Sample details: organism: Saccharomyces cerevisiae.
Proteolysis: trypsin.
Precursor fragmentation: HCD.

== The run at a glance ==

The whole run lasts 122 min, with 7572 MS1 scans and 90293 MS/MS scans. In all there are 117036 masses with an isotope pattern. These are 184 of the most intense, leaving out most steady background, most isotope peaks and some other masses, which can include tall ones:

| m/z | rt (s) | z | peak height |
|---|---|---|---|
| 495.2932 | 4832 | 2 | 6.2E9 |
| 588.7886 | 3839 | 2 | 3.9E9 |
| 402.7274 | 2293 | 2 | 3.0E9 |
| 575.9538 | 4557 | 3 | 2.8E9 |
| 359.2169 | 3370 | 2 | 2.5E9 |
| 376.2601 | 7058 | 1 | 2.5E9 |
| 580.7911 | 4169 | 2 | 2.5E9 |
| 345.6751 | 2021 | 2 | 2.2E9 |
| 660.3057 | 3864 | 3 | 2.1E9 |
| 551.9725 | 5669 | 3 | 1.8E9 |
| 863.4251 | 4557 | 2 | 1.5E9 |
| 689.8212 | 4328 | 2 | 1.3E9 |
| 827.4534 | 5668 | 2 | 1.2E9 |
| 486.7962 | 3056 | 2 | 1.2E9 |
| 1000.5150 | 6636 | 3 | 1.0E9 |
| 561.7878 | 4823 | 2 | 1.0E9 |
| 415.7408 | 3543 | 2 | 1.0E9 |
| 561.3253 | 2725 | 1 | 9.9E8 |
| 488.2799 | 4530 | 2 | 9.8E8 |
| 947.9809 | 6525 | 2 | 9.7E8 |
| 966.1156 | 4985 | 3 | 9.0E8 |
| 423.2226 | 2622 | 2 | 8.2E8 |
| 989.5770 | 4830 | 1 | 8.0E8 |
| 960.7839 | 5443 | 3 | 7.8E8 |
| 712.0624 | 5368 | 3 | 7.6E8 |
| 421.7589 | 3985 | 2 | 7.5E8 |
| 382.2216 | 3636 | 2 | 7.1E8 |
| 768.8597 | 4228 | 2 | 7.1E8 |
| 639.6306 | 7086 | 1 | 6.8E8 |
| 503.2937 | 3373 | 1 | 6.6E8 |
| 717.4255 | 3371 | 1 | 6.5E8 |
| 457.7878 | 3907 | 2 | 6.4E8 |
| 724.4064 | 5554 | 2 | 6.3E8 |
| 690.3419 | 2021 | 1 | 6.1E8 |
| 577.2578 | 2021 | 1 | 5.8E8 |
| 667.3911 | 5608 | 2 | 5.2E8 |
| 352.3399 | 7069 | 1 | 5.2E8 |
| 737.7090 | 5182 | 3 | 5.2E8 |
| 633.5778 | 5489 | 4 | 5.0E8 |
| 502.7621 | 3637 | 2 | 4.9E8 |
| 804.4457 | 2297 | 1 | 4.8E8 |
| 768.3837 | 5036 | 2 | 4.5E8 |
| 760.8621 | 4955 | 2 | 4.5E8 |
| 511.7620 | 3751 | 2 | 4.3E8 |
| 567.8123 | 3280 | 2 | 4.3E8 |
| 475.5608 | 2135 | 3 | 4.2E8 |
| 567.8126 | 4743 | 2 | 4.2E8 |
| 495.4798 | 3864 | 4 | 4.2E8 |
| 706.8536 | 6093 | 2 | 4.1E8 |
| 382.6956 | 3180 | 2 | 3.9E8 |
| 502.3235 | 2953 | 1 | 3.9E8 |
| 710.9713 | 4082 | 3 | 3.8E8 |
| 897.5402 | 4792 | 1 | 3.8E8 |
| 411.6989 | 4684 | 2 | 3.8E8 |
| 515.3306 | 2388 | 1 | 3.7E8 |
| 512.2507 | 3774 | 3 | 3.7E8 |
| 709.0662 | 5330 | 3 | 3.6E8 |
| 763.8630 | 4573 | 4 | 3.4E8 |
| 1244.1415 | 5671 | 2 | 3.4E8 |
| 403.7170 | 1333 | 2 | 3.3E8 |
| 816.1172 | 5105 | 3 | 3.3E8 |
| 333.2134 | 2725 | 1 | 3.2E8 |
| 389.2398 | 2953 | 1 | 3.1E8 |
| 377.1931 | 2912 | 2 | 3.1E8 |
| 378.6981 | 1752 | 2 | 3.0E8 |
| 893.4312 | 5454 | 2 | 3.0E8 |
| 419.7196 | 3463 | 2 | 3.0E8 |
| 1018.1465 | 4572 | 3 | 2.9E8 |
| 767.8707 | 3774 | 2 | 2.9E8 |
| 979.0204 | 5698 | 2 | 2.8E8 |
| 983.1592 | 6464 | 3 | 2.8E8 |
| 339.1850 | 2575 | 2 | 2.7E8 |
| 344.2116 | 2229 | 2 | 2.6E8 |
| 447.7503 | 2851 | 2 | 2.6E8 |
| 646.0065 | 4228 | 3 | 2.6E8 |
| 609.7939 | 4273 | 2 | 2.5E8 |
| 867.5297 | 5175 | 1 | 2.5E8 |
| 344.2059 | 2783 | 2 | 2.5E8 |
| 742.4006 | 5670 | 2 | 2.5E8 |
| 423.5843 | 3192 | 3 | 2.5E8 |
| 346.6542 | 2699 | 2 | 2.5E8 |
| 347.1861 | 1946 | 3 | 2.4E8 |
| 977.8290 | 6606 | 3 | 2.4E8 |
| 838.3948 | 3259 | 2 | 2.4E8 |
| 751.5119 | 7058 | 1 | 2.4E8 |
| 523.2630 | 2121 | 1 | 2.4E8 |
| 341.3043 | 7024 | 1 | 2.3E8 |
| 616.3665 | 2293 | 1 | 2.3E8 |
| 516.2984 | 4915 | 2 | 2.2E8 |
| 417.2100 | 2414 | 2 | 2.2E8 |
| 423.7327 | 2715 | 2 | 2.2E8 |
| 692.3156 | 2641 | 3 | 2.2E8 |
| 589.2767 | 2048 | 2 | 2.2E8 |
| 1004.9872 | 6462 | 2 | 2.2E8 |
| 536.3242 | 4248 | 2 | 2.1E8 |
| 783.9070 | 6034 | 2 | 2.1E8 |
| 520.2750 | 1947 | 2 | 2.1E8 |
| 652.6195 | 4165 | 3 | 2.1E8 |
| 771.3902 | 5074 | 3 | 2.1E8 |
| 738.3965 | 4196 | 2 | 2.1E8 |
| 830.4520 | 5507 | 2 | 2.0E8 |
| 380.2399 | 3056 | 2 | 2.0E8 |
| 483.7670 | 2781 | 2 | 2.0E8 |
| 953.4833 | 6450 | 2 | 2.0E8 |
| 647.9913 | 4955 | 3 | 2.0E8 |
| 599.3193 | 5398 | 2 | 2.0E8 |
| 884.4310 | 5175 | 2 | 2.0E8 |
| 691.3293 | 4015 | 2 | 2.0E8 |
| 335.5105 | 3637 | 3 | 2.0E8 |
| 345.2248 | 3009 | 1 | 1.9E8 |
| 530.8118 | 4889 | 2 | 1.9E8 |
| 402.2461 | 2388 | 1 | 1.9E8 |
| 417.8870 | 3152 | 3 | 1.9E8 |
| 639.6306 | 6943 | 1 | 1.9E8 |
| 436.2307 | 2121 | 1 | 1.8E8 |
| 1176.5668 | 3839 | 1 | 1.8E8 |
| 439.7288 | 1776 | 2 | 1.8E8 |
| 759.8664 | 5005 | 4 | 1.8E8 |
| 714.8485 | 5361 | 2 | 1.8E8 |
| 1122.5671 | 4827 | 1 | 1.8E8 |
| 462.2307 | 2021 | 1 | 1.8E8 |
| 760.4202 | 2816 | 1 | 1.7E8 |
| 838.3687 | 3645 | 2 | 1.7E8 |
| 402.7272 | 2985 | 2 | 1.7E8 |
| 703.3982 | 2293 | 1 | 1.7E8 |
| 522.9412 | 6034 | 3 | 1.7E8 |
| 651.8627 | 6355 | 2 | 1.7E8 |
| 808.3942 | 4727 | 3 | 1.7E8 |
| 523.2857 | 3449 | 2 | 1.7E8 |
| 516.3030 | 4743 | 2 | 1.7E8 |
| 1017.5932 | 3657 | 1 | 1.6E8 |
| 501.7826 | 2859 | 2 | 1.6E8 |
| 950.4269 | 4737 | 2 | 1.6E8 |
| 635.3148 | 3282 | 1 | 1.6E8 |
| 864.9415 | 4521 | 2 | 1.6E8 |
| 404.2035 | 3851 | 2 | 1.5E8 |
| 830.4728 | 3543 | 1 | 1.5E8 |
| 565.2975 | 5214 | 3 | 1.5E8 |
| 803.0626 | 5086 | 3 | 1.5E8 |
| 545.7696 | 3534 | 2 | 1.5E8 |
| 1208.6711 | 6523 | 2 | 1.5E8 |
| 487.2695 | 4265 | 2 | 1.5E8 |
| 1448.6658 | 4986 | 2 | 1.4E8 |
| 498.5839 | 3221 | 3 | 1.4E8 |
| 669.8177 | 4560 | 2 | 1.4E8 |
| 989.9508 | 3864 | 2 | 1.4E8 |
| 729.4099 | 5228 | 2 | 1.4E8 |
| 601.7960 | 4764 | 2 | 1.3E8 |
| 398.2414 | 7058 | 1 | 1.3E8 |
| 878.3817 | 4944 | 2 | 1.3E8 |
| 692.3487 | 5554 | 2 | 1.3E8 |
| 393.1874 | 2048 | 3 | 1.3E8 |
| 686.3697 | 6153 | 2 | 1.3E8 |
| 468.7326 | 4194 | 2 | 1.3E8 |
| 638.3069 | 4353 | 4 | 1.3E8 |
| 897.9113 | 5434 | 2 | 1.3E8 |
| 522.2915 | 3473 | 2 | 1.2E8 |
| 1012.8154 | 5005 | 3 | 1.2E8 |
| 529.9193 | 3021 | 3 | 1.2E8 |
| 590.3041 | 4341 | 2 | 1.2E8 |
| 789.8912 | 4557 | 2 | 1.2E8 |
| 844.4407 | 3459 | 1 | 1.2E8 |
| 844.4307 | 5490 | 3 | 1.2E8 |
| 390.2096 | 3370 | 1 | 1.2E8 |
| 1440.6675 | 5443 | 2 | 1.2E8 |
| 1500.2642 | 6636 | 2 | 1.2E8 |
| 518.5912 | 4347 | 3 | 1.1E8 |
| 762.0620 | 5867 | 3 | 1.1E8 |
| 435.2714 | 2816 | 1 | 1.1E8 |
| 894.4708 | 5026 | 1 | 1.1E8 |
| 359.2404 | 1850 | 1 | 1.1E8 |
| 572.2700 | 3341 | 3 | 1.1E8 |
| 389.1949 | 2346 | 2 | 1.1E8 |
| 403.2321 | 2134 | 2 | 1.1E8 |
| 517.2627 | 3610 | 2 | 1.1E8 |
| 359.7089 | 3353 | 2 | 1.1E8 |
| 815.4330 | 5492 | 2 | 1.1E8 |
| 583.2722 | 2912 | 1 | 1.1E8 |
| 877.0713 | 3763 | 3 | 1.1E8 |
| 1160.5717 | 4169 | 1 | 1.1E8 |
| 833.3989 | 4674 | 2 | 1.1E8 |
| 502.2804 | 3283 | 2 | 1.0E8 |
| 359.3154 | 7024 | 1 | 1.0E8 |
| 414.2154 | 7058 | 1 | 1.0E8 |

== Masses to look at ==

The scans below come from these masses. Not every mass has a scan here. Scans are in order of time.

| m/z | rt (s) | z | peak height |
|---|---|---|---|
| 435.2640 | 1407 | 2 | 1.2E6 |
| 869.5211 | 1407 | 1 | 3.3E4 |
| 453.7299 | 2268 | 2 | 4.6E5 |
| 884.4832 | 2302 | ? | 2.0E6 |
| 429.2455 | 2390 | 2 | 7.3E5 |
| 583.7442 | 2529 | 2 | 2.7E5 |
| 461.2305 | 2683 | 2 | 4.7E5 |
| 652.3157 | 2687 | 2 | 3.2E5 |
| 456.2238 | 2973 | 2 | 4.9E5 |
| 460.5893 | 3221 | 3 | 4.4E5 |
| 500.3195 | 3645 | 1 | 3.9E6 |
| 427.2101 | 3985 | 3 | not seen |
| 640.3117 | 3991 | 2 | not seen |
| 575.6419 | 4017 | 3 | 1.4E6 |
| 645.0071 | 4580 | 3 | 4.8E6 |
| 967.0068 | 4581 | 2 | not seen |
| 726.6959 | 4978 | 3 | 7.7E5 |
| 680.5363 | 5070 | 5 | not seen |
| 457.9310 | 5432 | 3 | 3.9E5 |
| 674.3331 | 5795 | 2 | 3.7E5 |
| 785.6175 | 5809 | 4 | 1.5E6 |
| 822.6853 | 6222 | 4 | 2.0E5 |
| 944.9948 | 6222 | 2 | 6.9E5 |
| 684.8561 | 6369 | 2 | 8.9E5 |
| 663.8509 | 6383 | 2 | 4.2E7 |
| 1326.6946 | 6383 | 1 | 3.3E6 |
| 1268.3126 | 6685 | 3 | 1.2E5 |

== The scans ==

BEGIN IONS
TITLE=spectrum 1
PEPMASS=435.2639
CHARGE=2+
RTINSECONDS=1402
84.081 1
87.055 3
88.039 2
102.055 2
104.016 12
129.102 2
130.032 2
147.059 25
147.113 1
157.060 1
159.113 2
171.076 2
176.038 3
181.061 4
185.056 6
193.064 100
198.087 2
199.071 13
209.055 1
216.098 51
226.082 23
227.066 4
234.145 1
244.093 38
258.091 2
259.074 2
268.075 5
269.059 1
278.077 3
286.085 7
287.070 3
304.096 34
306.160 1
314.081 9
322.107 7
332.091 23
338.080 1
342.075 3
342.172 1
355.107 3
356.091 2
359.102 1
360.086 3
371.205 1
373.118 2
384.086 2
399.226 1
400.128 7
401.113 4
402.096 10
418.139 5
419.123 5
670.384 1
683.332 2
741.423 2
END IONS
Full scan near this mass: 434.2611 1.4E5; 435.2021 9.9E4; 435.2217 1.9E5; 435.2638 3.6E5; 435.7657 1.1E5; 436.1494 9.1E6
Marked peaks: y1 +K 147.113 | y2 +S 234.145 | y3 +H 371.205 | y6 +VTV 670.384 | y7 +A 741.423 | y1-H2O 129.102 | imm(K-NH3) 84.081
Assignment: KAVTVHSK
Match confidence: 90%
Other candidates: none found

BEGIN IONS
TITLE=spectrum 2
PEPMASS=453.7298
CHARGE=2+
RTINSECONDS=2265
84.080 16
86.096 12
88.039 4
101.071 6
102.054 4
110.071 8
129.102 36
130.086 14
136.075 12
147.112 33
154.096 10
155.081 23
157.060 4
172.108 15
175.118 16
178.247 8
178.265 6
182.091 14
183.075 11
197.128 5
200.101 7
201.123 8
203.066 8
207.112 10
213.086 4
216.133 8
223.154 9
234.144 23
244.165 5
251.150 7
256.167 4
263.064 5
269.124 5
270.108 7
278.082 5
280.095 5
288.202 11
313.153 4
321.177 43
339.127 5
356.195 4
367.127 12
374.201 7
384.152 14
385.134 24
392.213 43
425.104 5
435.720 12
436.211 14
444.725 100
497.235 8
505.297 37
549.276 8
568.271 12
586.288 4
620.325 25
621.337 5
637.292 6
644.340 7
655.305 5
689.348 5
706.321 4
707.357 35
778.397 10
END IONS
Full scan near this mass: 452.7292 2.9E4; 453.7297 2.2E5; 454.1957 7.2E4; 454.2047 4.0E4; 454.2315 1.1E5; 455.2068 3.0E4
Marked peaks: y1 +K 147.112 | y2 +S 234.144 | y3 +S 321.177 | y4 +A 392.213 | y5 +L 505.297 | y6 +D 620.325 | y7 +S 707.357 | y8 +A 778.397 | b2 +QA 200.101 | b6 586.288 | y1-H2O 129.102 | y1-NH3 130.086 | y2-H2O 216.133 | y4-H2O 374.201 | y7-H2O 689.348 | b2-H2O 182.091 | b2-NH3 183.075 | b3-H2O 269.124 | b3-NH3 270.108 | b4-H2O 384.152 | b4-NH3 385.134 | b5-H2O 497.235 | b6-H2O 568.271 | b7-H2O 655.305 | a1 101.071 | a2 172.108 | p-H2O^2 444.725 | SD internal 203.066 | imm(K-NH3) 84.080 | imm(L/I) 86.096 | imm(D) 88.039
Assignment: QASDLASSK
Match confidence: 99%
Other candidates: none found

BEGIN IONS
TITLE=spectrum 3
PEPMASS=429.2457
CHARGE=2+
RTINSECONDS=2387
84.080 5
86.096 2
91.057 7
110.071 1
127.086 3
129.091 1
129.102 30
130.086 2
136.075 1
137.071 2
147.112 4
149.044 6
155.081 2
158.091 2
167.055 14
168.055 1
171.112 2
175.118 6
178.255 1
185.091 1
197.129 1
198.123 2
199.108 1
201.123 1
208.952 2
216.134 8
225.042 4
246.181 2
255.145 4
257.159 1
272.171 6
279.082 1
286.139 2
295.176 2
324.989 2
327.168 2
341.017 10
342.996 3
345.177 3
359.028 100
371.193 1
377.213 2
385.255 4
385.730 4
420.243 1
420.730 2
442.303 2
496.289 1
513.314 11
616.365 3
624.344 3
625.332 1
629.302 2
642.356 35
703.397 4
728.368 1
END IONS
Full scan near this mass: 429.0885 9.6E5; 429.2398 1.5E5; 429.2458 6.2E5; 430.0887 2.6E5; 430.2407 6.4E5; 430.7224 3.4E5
Marked peaks: y1 +R 175.118 | y2 +P 272.171 | y3 +L 385.255 | y4 +Q 513.314 | y4^2 257.159 | y5 +E 642.356 | y6^2 +K 385.730 | b2 +SK 216.134 | b3 +E 345.177 | y1-NH3 158.091 | y2-NH3 255.145 | y4-NH3 496.289 | y5-H2O 624.344 | y5-NH3 625.332 | y6-NH3^2 377.213 | b2-H2O 198.123 | b2-NH3 199.108 | b3-H2O 327.168 | p-H2O^2 420.243 | p-NH3^2 420.730 | EQL internal 371.193 | imm(K-NH3) 84.080 | imm(L/I) 86.096
Assignment: SKEQLPR
Match confidence: 90%
Other candidates: none found

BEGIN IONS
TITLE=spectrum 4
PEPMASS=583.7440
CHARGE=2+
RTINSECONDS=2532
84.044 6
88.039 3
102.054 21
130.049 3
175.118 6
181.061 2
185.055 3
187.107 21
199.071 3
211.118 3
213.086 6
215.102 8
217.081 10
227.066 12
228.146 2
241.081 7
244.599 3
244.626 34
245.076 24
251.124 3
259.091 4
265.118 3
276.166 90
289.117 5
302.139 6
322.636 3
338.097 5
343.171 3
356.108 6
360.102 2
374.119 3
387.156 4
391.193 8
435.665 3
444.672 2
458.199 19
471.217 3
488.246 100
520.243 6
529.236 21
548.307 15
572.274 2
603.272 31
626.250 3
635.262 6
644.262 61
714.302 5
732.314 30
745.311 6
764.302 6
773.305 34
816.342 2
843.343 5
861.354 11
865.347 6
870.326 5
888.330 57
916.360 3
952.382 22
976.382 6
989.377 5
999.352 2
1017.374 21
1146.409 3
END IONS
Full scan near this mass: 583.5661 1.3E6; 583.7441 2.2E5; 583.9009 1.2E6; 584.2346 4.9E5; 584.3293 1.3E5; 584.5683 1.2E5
Marked peaks: y1 +R 175.118 | y2 +T 276.166 | y5 +DDE 635.262 | y6 +E 764.302 | y7 +T 865.347 | y8 +S 952.382 | b2 +DV 215.102 | a1 88.039 | a2 187.107 | EDD internal 360.102 | imm(E-H2O) 84.044 | imm(E) 102.054
Assignment: DVSTEDDETR
Match confidence: 95%
Other candidates: none found
Apparently also in the isolation window: ARDDADEDEEDPDTR, 3+, precursor 583.57. Ions: b2 228.146 | b3 343.171 | y3 391.193 | b4 458.199 | y4 488.246 | b5 529.236 | y5 603.272 | b6 644.262 | y6 732.314 | b7 773.305 | y7 861.354 | b8 888.330 | y8 976.382 | b9 1017.374 | b10 1146.409

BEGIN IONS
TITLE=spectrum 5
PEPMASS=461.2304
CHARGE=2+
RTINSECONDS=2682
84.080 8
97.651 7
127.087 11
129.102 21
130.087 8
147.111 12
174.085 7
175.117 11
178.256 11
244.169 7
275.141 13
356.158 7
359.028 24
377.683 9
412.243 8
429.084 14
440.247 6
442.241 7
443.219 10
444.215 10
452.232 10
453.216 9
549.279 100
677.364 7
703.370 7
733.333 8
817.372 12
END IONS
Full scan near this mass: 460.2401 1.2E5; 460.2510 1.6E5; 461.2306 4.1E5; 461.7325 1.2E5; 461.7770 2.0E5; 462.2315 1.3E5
Marked peaks: no ion series assigned
Assignment: no confident match

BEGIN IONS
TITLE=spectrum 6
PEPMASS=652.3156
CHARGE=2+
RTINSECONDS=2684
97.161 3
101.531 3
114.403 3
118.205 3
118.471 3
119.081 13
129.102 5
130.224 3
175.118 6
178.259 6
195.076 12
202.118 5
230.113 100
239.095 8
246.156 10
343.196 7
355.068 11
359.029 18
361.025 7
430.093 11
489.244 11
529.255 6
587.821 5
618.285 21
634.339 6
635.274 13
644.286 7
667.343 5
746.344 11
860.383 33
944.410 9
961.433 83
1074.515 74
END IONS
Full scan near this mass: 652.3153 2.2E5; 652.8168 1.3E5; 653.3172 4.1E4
Marked peaks: y1 +R 175.118 | y2 +A 246.156 | y4 +NE 489.244 | y5 +E 618.285 | y6 +Q 746.344 | y7 +N 860.383 | y8 +T 961.433 | y9 +I 1074.515 | b2 +TQ 230.113 | b3 +I 343.196 | y8-NH3 944.410 | a2 202.118
Assignment: TQITNQENEAR
Match confidence: 99%
Other candidates: none found

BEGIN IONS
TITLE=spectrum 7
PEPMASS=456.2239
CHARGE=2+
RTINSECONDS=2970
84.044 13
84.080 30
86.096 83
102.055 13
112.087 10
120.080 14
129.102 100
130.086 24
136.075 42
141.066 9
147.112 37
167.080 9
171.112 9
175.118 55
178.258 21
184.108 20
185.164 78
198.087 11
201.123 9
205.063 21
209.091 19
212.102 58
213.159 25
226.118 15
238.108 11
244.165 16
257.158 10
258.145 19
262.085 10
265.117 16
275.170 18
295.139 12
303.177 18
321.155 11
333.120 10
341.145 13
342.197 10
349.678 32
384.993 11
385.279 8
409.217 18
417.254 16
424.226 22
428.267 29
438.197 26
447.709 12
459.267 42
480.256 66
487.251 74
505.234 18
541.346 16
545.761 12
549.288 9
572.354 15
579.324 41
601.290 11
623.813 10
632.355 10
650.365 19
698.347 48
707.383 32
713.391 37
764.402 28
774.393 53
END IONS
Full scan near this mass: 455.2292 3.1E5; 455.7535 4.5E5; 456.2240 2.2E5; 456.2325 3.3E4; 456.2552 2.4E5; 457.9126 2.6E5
Marked peaks: y1 +R 175.118 | y3 +AY 409.217 | y4 +A 480.256 | y5 +V 579.324 | y6 +A 650.365 | y7 +G 707.383 | y8 +G 764.402 | b2 +M[Oxidation]G 205.063 | b3 +G 262.085 | b4 +A 333.120 | y2-NH3 321.155 | b2-CH4SO 141.066 | b3-CH4SO 198.087 | p-CH4SO^2 424.226 | p-NH3^2 447.709 | imm(R-NH3) 112.087 | imm(Y) 136.075
Assignment: M[Oxidation]GGAVAAYR
Match confidence: 99%
Other candidates: none found

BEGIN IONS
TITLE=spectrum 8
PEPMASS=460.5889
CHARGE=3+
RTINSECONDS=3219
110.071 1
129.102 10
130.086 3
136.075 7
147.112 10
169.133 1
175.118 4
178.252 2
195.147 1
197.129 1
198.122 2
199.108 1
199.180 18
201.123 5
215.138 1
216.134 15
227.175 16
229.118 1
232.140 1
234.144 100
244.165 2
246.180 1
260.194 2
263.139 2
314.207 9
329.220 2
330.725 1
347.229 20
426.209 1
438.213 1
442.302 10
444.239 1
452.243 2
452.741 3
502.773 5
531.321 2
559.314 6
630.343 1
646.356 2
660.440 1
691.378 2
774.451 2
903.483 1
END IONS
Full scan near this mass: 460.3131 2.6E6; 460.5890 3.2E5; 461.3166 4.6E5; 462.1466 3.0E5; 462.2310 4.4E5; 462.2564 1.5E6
Marked peaks: y1 +R 175.118 | y4 +KID 531.321 | y5 +D 646.356 | y6 +K 774.451 | y7 +E 903.483 | y7^2 452.243 | y8^2 +T 502.773 | y9^2 +I 559.314 | b2 +YV 263.139 | imm(Y) 136.075
Assignment: YVITEKDKIDR
Match confidence: 90%
Other candidates: none found

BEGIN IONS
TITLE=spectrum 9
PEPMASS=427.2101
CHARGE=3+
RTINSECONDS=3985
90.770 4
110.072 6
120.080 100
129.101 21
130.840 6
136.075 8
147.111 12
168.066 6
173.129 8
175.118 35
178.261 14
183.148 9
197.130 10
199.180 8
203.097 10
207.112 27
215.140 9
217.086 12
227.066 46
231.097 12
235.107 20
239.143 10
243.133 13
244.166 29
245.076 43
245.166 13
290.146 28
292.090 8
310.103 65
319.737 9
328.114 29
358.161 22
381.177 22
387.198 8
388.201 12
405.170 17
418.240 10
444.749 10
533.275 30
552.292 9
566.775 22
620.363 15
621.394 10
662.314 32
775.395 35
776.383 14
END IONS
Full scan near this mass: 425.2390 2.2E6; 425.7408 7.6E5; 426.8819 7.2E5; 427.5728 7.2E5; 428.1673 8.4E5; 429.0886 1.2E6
Marked peaks: y1 +R 175.118 | y2 +D 290.146 | y3 +D 405.170 | y5 +KE 662.314 | y6 +L 775.395 | y6^2 388.201 | EDL internal 358.161 | imm(F) 120.080
Assignment: LFEDLKEDDR
Match confidence: 95%
Other candidates: none found

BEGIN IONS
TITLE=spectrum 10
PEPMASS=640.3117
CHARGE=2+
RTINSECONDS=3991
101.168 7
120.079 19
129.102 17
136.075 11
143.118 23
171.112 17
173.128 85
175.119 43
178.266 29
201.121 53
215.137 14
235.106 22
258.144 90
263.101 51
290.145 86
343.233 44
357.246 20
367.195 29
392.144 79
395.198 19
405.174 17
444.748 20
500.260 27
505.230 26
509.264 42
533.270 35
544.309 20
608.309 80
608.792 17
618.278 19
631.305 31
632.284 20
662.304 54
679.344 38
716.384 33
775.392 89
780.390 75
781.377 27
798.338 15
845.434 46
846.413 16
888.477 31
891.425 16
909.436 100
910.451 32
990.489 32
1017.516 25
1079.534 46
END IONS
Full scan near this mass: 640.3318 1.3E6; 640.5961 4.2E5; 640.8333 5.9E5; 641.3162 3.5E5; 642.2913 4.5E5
Same neutral mass as scan 9, at another charge and at about the same time. Recurring here: scan 9's y1, y2, y3, y5 and y6.
Marked peaks: y1 +R 175.119 | y2 +D 290.145 | y3 +D 405.174 | y5 +KE 662.304 | y6 +L 775.392 | b4 505.230 | b8 990.489 | p-H2O^2 631.305 | FED internal 392.144 | imm(F) 120.079
Assignment: LFEDLKEDDR
Match confidence: 99%
Other candidates: none found

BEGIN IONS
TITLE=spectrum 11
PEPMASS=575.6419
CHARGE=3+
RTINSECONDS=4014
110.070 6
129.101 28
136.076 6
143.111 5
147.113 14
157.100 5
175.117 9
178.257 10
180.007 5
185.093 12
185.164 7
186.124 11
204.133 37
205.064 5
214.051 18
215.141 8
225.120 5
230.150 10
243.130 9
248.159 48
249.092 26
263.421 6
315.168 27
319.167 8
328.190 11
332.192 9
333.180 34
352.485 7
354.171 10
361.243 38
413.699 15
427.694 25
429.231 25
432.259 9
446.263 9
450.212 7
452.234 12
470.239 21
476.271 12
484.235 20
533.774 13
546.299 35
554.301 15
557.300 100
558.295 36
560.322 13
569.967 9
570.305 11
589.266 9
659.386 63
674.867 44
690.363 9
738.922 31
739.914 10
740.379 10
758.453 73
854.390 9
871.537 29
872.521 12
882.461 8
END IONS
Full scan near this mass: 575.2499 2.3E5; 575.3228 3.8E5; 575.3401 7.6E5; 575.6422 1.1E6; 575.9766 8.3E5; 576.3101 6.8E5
Marked peaks: y1 +R 175.117 | y3 +SG 319.167 | y4 +I 432.259 | y5 +N 546.299 | y6 +I 659.386 | y7 +V 758.453 | y8 +L 871.537 | y12^2 674.867 | y13^2 +K 738.922 | b2 +TM[Oxidation] 249.092 | b5 +KPD 589.266 | b7 +QH 854.390 | b7^2 427.694 | b8^2 +L 484.235 | b9^2 +V 533.774 | y10-NH3^2 560.322 | b2-CH4SO 185.093 | p-NH3^3 569.967 | NIS internal 315.168 | PDQHLV internal 690.363 | imm(H) 110.070 | p-NH3^3 isotope 570.305
Assignment: TM[Oxidation]KPDQHLVINISGR
Match confidence: 99%
Other candidates: none found

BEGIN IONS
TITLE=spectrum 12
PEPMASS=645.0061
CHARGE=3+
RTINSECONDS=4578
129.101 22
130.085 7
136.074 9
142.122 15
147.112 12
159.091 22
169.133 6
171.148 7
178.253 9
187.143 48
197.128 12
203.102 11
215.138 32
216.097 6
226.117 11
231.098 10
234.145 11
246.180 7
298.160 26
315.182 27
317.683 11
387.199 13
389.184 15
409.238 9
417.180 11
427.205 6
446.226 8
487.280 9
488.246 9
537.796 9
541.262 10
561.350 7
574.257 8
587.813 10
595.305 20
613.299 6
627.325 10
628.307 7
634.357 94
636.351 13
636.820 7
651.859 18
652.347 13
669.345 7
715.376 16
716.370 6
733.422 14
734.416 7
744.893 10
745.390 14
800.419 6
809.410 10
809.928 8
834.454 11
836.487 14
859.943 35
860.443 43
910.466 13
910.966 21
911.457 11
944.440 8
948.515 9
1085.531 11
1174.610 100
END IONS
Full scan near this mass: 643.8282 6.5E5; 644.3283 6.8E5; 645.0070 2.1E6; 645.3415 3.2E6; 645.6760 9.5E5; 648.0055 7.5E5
Marked peaks: y1 +K 147.112 | y2 +V 246.180 | y3 +Y 409.238 | y5 +PQ 634.357 | y5^2 317.683 | y6 +V 733.422 | y8 +SQ 948.515 | y10 +PE 1174.610 | y10^2 587.813 | y11^2 +K 651.859 | y12^2 +W 744.893 | y13^2 +E 809.410 | y14^2 +T 859.943 | y15^2 +T 910.466 | b2 +LT 215.138 | y1-H2O 129.101 | y1-NH3 130.085 | y13-H2O^2 800.419 | b2-H2O 197.128 | b5-H2O 613.299 | a2 187.143 | TT internal 203.102 | SQ internal 216.097 | PQ internal 226.117 | TE internal 231.098 | WK internal 315.182 | PQY internal 389.184 | TEW internal 417.180 | PESQV internal 541.262 | imm(Y) 136.074 | imm(W) 159.091 | y12^2 isotope 745.390 | y14^2 isotope 860.443 | y15^2 isotope 910.966
Assignment: LTTEWKPESQVPQYVK
Match confidence: 99%
Other candidates: none found

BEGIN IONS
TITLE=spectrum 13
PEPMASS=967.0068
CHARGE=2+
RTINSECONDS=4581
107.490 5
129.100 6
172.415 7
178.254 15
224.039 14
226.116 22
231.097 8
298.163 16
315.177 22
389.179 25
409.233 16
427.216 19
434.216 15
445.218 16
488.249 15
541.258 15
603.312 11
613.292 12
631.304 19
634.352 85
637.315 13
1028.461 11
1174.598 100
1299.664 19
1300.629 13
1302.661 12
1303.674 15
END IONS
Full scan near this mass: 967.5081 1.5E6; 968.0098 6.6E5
Marked peaks: y5 634.352 | y10 1174.598 | b5 631.304 | b11 1299.664 | b4-H2O 427.216 | b5-H2O 613.292 | a5 603.312 | TE internal 231.097 | PQY internal 389.179 | VPQY internal 488.249 | PESQV internal 541.258
Assignment: LTTEWKPESQVPQYVK
Match confidence: 60%
Other candidates: none found

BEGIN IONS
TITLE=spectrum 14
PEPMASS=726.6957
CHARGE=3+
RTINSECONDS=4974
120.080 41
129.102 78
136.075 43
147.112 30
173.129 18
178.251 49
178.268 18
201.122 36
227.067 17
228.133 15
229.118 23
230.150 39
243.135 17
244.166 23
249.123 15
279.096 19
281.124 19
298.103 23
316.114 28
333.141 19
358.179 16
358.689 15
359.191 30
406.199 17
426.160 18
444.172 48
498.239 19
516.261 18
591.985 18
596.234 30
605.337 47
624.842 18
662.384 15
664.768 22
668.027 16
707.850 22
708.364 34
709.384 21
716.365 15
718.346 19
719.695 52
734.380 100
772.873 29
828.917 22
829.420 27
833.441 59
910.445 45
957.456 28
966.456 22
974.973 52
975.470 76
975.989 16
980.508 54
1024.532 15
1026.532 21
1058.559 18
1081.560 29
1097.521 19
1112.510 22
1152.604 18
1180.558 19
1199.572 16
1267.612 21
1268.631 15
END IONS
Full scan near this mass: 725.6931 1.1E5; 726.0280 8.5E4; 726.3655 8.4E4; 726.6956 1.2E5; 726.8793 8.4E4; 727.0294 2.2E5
Marked peaks: y1 +K 147.112 | y5 605.337 | y6 +E 734.380 | y7 +V 833.441 | y8 +F 980.508 | y9 +T 1081.560 | y10 +A 1152.604 | y11 +D 1267.612 | y12^2 +F 707.850 | y14^2 +LE 828.917 | y15^2 +Y 910.445 | y16^2 +E 974.973 | b2 +TK 230.150 | b3 +E 359.191 | b9 1097.521 | y1-H2O 129.102 | y6-H2O 716.365 | y6-H2O^2 358.689 | y16-NH3^2 966.456 | b10-H2O 1180.558 | VE-CO internal 201.122 | VE internal 229.118 | LE internal 243.135 | TF internal 249.123 | EYL internal 406.199 | imm(F) 120.080 | imm(Y) 136.075 | y14^2 isotope 829.420 | y16^2 isotope 975.470
Assignment: TKEYLEFDATFVESNTRK
Match confidence: 99%
Other candidates: none found

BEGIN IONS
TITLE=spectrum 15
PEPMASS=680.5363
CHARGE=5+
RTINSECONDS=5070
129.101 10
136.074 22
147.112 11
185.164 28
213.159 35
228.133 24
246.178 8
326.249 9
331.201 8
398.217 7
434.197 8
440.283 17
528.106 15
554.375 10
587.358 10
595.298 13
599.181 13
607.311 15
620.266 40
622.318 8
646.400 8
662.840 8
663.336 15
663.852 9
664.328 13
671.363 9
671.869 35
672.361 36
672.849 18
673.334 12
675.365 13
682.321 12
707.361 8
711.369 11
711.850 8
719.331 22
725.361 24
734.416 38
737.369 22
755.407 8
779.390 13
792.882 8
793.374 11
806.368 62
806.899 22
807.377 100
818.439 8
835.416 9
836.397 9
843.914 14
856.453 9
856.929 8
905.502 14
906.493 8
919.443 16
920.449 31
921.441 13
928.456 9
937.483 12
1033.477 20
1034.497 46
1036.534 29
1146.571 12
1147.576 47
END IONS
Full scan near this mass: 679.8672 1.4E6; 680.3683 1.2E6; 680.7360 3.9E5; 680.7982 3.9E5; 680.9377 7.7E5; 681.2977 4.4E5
Marked peaks: y1 +K 147.112 | y3 +PS 331.201 | y8 928.456 | y11^2 +DAV 607.311 | y12^2 +I 663.852 | y13^2 +S 707.361 | y15^2 +GS 779.390 | y16^2 +E 843.914 | b3 +FLH 398.217 | b10^2 595.298 | b12^2 +PY 725.361 | b13^2 +Y 806.899 | y1-H2O 129.101 | imm(Y) 136.074
Assignment: FLHITDIHPDPYYVEGSSIDAVC[+71.0371]HTGKPSK with an M+1 precursor
Match confidence: 90%
Other candidates: none found

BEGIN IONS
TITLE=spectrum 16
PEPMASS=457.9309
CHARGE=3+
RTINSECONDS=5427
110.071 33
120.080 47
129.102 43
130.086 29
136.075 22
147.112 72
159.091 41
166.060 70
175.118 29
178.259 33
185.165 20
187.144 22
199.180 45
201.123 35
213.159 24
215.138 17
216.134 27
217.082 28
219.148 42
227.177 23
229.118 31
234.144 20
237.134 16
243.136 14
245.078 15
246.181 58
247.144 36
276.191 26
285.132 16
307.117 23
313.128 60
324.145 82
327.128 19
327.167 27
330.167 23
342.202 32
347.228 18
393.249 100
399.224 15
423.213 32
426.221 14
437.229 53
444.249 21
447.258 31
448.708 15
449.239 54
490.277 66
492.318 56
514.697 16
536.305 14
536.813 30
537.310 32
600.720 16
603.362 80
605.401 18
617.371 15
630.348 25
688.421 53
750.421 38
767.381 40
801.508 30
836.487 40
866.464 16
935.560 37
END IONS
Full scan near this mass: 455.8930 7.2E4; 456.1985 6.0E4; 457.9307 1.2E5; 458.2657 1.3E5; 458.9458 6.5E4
Marked peaks: y1 +K 147.112 | y2 +V 246.181 | y3 +F 393.249 | y4 +V 492.318 | y5 +L 605.401 | y8 +SGS 836.487 | y9 +V 935.560 | y10^2 +H 536.813 | b3 +IWH 437.229 | b7 767.381 | b9^2 +LV 490.277 | y1-H2O 129.102 | y1-NH3 130.086 | WHV internal 423.213 | SLVF internal 447.258 | imm(H) 110.071 | imm(F) 120.080 | imm(W) 159.091 | y10^2 isotope 537.310
Assignment: IWHVSGSLVFVK
Match confidence: 99%
Other candidates: none found

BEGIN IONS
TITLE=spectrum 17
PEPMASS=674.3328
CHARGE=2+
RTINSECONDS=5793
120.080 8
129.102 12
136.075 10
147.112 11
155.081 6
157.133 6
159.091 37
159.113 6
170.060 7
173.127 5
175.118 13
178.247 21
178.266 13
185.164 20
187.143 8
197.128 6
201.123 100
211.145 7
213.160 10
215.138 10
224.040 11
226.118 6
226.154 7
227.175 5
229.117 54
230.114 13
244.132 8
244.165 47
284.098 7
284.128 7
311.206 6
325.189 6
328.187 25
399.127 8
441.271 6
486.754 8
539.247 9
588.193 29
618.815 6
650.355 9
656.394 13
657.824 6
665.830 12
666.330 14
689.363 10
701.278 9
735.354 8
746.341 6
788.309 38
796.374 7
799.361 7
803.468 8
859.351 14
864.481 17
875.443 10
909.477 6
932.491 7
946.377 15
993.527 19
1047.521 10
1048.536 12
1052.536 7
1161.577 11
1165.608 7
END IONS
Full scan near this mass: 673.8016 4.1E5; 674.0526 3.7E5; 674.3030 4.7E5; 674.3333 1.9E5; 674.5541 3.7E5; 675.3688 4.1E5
Marked peaks: y1 +K 147.112 | y2 +P 244.165 | y6 656.394 | y7 +F 803.468 | y8 +E 932.491 | y9 +D 1047.521 | y10 +N 1161.577 | y1-H2O 129.102 | y2-H2O 226.154 | b2-NH3 284.098 | b3-NH3 399.127 | imm(F) 120.080 | imm(W) 159.091
Assignment: WNDEFGLEIPK
Match confidence: 99%
Other candidates: none found

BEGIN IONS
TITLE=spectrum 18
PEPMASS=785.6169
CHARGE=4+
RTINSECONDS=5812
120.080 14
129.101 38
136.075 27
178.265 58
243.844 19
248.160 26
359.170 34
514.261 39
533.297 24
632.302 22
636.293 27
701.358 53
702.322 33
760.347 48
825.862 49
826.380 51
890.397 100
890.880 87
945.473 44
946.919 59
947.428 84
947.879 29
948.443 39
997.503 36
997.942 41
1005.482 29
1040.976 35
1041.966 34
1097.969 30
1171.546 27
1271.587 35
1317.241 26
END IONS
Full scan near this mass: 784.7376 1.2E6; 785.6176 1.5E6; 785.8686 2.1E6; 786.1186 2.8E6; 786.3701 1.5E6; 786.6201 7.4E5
Marked peaks: y2 +TK 248.160 | y4 +HE 514.261 | y8 1005.482 | y10 +HE 1271.587 | y10^2 636.293 | y12^2 +TF 760.347 | y13^2 +M 825.862 | y14^2 +E 890.397 | y15^2 +I 946.919 | y17^2 +ST 1040.976 | y18^2 +N 1097.969 | y19^2 +F 1171.546 | b6 701.358 | b8 +PF 945.473 | y1-H2O 129.101 | PFN internal 359.170 | imm(F) 120.080 | y15^2 isotope 947.428
Assignment: LKDWSAPFNSTIEMTFHESQEFHETK
Match confidence: 90%
Other candidates: none found

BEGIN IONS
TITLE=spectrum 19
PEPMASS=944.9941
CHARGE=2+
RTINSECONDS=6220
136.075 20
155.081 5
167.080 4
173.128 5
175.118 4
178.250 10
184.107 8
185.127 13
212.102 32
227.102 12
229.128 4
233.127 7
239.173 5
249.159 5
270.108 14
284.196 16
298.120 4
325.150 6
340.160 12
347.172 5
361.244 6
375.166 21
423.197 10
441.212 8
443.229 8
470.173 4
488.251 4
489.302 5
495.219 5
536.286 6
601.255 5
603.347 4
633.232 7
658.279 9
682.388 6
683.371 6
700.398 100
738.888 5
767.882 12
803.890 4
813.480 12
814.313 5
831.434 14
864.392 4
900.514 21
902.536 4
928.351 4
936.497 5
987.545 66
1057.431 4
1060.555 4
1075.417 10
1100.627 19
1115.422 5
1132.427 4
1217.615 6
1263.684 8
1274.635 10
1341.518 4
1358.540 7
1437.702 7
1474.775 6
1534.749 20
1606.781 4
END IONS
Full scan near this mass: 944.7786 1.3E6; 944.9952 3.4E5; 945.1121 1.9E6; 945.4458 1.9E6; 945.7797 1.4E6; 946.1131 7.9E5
Marked peaks: y1 +R 175.118 | y6 831.434 | y10 1217.615 | y11 +G 1274.635 | y12 +Y 1437.702 | y13 +P 1534.749 | y13^2 767.882 | b2 +IA 185.127 | b3 +V 284.196 | imm(Y) 136.075
Assignment: IAVAPYGGTLN[Deamidated]ELWLDR
Match confidence: 95%
Other candidates: none found

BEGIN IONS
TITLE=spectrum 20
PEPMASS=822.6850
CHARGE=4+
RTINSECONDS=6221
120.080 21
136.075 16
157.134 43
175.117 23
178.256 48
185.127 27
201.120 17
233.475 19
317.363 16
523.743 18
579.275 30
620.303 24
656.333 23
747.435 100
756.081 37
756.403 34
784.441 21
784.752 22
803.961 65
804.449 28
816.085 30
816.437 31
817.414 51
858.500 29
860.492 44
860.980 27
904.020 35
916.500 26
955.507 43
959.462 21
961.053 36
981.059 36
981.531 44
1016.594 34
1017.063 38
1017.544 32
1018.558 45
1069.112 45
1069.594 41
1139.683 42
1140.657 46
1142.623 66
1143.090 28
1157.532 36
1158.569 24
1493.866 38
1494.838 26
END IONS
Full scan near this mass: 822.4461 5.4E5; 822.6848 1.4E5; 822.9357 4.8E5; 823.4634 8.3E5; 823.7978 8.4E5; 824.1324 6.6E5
Marked peaks: y1 +R 175.117 | y10 1139.683 | y17^2 981.059 | y24^3 916.500 | b6 817.414 | b9 +PDQ 1157.532 | b9^2 579.275 | b10-NH3^2 620.303 | imm(F) 120.080
Assignment: RPWTEFPDQVAIQLNDTHPTLAIVELQR
Match confidence: 60%
Other candidates: none found

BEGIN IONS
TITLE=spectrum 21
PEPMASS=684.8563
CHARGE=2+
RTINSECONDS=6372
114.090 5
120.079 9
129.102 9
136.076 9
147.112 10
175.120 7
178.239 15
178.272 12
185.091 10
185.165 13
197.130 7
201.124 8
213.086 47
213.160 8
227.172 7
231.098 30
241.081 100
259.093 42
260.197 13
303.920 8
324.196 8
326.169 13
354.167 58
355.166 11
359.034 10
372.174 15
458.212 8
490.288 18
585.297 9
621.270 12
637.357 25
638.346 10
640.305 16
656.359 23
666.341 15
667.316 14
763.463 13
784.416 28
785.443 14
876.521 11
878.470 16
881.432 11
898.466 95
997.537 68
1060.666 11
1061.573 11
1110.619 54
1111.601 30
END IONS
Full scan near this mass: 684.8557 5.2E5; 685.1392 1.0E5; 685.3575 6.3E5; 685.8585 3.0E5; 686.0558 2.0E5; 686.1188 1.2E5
Marked peaks: y1 +K 147.112 | y2 +L 260.197 | y4 +TE 490.288 | y5 +F 637.357 | y6 +F 784.416 | y7 +N 898.466 | y8 +V 997.537 | y9 +L 1110.619 | b2 +[Acetyl]-SE 259.093 | b3 +L 372.174 | y1-H2O 129.102 | y7-NH3 881.432 | b2-H2O 241.081 | b3-H2O 354.167 | a2 231.098 | LV-CO internal 185.165 | LV internal 213.160 | imm(F) 120.079
Assignment: [Acetyl]-SELVNFFTELK
Match confidence: 80%
Other candidates: none found

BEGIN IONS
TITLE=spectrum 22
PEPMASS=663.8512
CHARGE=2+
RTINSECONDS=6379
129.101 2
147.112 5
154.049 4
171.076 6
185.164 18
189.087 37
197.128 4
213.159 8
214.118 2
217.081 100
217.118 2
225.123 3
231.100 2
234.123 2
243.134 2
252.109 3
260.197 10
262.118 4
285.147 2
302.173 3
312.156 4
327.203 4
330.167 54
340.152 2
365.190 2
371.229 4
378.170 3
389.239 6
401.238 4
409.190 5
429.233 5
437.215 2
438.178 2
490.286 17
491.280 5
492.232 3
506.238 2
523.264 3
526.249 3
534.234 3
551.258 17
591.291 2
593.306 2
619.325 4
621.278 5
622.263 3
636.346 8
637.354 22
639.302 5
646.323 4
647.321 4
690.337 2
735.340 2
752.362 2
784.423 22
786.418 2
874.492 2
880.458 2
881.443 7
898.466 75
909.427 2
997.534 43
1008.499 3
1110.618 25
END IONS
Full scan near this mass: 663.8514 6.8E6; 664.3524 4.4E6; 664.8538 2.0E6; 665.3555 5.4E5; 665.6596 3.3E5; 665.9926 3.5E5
Marked peaks: y1 +K 147.112 | y2 +L 260.197 | y3 +E 389.239 | y4 +T 490.286 | y5 +F 637.354 | y6 +F 784.423 | y7 +N 898.466 | y8 +V 997.534 | y9 +L 1110.618 | b2 +SE 217.081 | b3 +L 330.167 | b4 +V 429.233 | y1-H2O 129.101 | y3-H2O 371.229 | y7-H2O 880.458 | y7-NH3 881.443 | b3-H2O 312.156 | b5-NH3 526.249 | a2 189.087 | a3 302.173 | a4 401.238 | LV-CO internal 185.164 | LV internal 213.159 | VN internal 214.118 | EL-H2O internal 225.123 | NF-CO internal 234.123 | EL internal 243.134 | NF internal 262.118 | LVN internal 327.203 | NFF internal 409.190
Assignment: SELVNFFTELK
Match confidence: 99%
Other candidates: none found

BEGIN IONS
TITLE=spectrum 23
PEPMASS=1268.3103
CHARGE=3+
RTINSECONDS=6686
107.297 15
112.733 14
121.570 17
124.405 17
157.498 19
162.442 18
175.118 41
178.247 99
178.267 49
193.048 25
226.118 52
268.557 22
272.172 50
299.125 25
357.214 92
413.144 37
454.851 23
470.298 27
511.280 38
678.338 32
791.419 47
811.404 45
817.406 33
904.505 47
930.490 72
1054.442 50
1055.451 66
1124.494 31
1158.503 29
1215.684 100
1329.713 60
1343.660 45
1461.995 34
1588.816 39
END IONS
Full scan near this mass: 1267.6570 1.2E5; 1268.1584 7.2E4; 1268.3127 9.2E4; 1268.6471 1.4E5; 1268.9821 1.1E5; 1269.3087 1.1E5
Marked peaks: y6 678.338 | y7 +L 791.419 | y8 +L 904.505 | y11 +PTL 1215.684 | y12 +N 1329.713 | y15 +STA 1588.816 | b7 817.406 | b8 +L 930.490 | b12 1343.660
Assignment: LLSDLM[Oxidation]QLPNMAWDTIVEQSTANPTLLLDSETVK
Match confidence: 90%
Other candidates: none found

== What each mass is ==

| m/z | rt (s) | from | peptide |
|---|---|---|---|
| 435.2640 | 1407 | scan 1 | KAVTVHSK |
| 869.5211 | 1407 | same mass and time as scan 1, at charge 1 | KAVTVHSK |
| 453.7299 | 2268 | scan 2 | QASDLASSK |
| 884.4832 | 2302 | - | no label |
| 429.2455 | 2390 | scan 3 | SKEQLPR |
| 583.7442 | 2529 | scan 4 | DVSTEDDETR |
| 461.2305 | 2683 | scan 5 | no label |
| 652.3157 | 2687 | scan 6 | TQITNQENEAR |
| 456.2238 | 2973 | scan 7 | M[Oxidation]GGAVAAYR |
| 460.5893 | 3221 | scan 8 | YVITEKDKIDR |
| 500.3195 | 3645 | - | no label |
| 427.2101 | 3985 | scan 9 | LFEDLKEDDR |
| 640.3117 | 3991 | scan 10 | LFEDLKEDDR |
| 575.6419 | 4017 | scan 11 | TM[Oxidation]KPDQHLVINISGR |
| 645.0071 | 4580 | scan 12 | LTTEWKPESQVPQYVK |
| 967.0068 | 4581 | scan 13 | LTTEWKPESQVPQYVK (uncertain) |
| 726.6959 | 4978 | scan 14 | TKEYLEFDATFVESNTRK |
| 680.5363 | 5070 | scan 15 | FLHITDIHPDPYYVEGSSIDAVC[+71.0371]HTGKPSK with an M+1 precursor |
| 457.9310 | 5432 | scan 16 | IWHVSGSLVFVK |
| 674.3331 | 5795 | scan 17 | WNDEFGLEIPK |
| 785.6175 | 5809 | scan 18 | LKDWSAPFNSTIEMTFHESQEFHETK |
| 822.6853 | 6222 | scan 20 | RPWTEFPDQVAIQLNDTHPTLAIVELQR (uncertain) |
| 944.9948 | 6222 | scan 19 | IAVAPYGGTLN[Deamidated]ELWLDR |
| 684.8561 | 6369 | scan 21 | [Acetyl]-SELVNFFTELK (uncertain) |
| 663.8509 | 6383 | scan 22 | SELVNFFTELK |
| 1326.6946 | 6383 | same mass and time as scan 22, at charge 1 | SELVNFFTELK |
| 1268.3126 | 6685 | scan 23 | LLSDLM[Oxidation]QLPNMAWDTIVEQSTANPTLLLDSETVK |